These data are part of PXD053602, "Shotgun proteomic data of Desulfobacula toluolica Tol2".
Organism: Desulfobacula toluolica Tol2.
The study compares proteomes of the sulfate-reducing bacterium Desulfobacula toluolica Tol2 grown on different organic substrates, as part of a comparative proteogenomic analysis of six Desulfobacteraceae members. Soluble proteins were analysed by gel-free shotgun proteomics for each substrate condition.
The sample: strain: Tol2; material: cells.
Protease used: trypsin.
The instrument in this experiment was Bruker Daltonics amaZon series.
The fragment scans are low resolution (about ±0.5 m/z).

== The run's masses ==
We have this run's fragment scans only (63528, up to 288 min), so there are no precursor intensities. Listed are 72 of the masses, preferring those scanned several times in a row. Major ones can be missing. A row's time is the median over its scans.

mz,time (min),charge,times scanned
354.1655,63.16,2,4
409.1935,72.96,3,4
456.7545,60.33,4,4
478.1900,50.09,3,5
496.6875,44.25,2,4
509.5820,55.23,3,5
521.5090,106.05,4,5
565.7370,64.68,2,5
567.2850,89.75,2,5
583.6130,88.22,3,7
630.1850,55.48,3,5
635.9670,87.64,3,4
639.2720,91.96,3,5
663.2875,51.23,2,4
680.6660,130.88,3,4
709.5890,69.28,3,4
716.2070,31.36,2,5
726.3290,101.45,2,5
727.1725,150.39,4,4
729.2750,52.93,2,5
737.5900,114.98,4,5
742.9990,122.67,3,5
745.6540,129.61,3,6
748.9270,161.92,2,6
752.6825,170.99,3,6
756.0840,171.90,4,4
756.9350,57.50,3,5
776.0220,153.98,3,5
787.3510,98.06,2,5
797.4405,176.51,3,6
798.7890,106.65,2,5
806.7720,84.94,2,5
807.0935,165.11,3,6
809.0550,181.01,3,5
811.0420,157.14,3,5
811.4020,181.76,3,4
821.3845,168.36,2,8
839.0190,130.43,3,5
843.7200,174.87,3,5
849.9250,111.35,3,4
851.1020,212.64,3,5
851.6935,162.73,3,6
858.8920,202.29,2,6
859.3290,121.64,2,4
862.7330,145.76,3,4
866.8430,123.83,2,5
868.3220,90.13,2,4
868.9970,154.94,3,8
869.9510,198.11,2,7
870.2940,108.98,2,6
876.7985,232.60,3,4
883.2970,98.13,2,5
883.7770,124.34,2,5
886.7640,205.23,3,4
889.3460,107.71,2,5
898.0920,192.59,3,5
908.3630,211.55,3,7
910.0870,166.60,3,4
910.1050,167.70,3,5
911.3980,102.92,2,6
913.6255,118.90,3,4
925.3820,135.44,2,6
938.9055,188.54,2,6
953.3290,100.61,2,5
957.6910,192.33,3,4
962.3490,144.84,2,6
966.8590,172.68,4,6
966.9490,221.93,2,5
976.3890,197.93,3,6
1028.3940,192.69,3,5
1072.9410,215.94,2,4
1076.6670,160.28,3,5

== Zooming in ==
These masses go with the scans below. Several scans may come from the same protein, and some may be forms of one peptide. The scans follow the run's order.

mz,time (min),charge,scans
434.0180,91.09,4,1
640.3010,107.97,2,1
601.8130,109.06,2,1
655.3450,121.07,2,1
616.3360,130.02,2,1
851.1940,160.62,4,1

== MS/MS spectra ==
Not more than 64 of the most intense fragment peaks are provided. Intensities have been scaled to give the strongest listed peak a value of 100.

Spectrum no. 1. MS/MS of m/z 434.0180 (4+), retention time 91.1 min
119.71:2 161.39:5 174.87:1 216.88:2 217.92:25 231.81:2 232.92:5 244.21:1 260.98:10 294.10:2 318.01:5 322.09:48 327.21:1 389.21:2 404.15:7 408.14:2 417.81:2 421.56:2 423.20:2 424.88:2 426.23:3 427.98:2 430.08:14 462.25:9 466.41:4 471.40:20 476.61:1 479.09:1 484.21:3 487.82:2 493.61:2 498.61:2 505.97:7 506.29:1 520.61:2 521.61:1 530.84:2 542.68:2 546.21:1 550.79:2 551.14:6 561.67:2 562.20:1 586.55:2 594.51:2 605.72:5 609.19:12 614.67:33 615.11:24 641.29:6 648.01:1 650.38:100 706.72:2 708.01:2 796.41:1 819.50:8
Rank 1: not identified

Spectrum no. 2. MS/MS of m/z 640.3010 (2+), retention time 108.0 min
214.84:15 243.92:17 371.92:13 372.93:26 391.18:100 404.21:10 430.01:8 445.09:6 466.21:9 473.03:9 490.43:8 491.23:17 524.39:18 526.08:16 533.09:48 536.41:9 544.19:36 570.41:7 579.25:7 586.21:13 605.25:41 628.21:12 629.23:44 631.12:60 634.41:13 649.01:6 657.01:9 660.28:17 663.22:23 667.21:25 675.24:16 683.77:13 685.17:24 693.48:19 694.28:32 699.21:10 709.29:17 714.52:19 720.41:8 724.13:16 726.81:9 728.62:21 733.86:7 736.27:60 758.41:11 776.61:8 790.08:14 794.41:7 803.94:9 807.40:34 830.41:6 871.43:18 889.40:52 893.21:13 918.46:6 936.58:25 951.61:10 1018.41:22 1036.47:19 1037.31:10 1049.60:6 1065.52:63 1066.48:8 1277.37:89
Rank 1: TLEEAMDVFPK
Match probability: 99%
Source protein: Conserved uncharacterized protein (TOL2_C16550, K0NM70)
Explained peaks:
- 391.18: y3
- 490.43: y4
- 605.25: y5
- 736.27: y6
- 807.40: y7
- 404.21: y7 2+
- 936.58: y8
- 1065.52: y9
- 533.09: y9 2+
- 544.19: b5
- 675.24: b6
- 889.40: b8
- 1036.47: b9
- 918.46: y8-H2O
- 871.43: b8-H2O
- 1018.41: b9-H2O
- 445.09: a4
- 631.12: precursor-H2O 2+
- 1037.31: b9 13C
- 1066.48: y9 13C

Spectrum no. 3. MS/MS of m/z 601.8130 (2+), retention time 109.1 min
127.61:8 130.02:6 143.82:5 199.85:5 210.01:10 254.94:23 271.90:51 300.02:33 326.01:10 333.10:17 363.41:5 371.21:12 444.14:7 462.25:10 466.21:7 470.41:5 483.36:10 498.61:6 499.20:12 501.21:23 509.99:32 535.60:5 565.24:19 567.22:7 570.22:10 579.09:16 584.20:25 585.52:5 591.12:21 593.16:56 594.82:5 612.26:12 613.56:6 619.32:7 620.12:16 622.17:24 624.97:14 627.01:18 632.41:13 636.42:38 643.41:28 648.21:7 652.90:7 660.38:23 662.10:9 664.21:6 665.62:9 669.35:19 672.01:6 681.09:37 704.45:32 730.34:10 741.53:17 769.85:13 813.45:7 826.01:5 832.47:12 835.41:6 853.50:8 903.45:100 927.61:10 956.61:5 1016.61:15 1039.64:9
Rank 1: WLAQIEEWK
Match probability: 99%
Source protein: Acetolactate synthase (ilvG, K0NIZ5)
Explained peaks:
- 333.10: y2
- 462.25: y3
- 591.12: y4
- 704.45: y5
- 832.47: y6
- 903.45: y7
- 1016.61: y8
- 300.02: b2
- 371.21: b3
- 499.20: b4
- 612.26: b5
- 741.53: b6
- 130.02: y1-NH3
- 444.14: y3-H2O
- 853.50: b7-NH3
- 271.90: a2
- 593.16: precursor-H2O 2+

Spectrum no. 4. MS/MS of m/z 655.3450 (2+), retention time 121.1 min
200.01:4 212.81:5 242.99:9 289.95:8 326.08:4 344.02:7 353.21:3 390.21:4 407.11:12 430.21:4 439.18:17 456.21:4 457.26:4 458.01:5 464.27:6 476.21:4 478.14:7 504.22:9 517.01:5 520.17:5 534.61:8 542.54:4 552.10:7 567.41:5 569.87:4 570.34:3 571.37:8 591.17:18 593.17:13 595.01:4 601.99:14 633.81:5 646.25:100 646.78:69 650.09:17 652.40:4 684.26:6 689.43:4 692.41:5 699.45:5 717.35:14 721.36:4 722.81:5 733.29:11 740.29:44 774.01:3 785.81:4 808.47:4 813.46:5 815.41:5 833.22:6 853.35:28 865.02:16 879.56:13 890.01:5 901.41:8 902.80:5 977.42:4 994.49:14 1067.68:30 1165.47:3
Rank 1: IETILFDAMEK
Match probability: 95%
Source protein: Uncharacterized protein (TOL2_C16500, K0NM68)
Explained peaks:
- 407.11: y3
- 478.14: y4
- 593.17: y5
- 740.29: y6
- 853.35: y7
- 534.61: y9 2+
- 242.99: b2
- 344.02: b3
- 570.34: b5
- 717.35: b6
- 326.08: b3-H2O
- 439.18: b4-H2O
- 699.45: b6-H2O
- 689.43: a6
- 646.25: precursor-H2O 2+

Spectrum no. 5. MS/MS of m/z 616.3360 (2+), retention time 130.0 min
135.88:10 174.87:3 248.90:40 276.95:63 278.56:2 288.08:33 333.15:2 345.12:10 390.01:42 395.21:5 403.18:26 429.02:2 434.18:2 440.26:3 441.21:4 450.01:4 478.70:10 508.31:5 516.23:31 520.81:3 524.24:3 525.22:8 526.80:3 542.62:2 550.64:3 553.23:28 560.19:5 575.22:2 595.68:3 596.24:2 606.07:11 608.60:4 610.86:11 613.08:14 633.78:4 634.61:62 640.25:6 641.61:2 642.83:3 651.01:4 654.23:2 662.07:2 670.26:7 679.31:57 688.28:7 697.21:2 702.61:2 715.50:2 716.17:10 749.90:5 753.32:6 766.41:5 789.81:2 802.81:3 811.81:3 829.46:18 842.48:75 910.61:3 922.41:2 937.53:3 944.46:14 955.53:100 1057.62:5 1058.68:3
Rank 1: IYIYYIDLR
Match probability: 99%
Source protein: QmoA: predicted quinone interacting membrane bound oxidoreductase, subunit A (qmoA, K0N3C3)
Explained peaks:
- 174.87: y1
- 288.08: y2
- 403.18: y3
- 516.23: y4
- 679.31: y5
- 842.48: y6
- 955.53: y7
- 478.70: y7 2+
- 276.95: b2
- 390.01: b3
- 553.23: b4
- 716.17: b5
- 829.46: b6
- 944.46: b7
- 1057.62: b8
- 937.53: y7-H2O
- 248.90: a2
- 525.22: a4
- 688.28: a5
- 135.88: immonium Y
- 1058.68: b8 13C

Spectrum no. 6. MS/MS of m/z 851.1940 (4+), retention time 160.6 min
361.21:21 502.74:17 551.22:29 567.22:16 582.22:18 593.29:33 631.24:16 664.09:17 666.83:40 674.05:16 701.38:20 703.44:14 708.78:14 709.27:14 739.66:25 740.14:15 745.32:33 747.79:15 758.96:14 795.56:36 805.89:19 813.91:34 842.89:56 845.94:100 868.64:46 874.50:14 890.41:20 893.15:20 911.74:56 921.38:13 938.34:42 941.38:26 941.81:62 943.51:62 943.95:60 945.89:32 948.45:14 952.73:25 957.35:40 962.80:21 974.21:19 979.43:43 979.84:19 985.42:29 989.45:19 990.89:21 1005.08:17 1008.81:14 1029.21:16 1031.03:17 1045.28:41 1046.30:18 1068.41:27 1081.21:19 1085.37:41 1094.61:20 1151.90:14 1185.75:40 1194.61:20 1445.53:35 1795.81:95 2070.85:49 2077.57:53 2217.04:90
Rank 1: LRPVDFATDGIFLAGMAHYPKPIEESISQAK
Match probability: 99%
Source protein: HdlA2: heterodisulfide reductase-like protein, iron-sulfur subunit (hdlA2, K0NHI1)
Explained peaks:
- 502.74: y9 2+
- 551.22: y10 2+
- 664.09: y12 2+
- 813.91: y14 2+
- 943.51: y17 2+
- 2217.04: y20
- 739.66: y20 3+
- 1194.61: y22 2+
- 868.64: y24 3+
- 941.38: y26 3+
- 979.84: y27 3+
- 1045.28: y29 3+
- 1185.75: b11
- 593.29: b11 2+
- 666.83: b12 2+
- 1445.53: b13
- 758.96: b14 2+
- 957.35: b18 2+
- 990.89: b27 3+
- 745.32: y13 2+ or y7-NH3
- 948.45: b18-NH3 2+ or b18-H2O 2+

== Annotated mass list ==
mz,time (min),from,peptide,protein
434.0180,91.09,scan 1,not assigned,-
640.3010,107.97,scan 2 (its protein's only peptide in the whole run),TLEEAMDVFPK,Conserved uncharacterized protein (K0NM70) (rests on one peptide)
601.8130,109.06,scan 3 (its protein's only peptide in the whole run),WLAQIEEWK,ilvG (rests on one peptide)
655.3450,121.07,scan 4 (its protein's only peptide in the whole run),IETILFDAMEK,Uncharacterized protein (K0NM68) (rests on one peptide)
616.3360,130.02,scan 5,IYIYYIDLR,qmoA
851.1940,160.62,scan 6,LRPVDFATDGIFLAGMAHYPKPIEESISQAK,hdlA2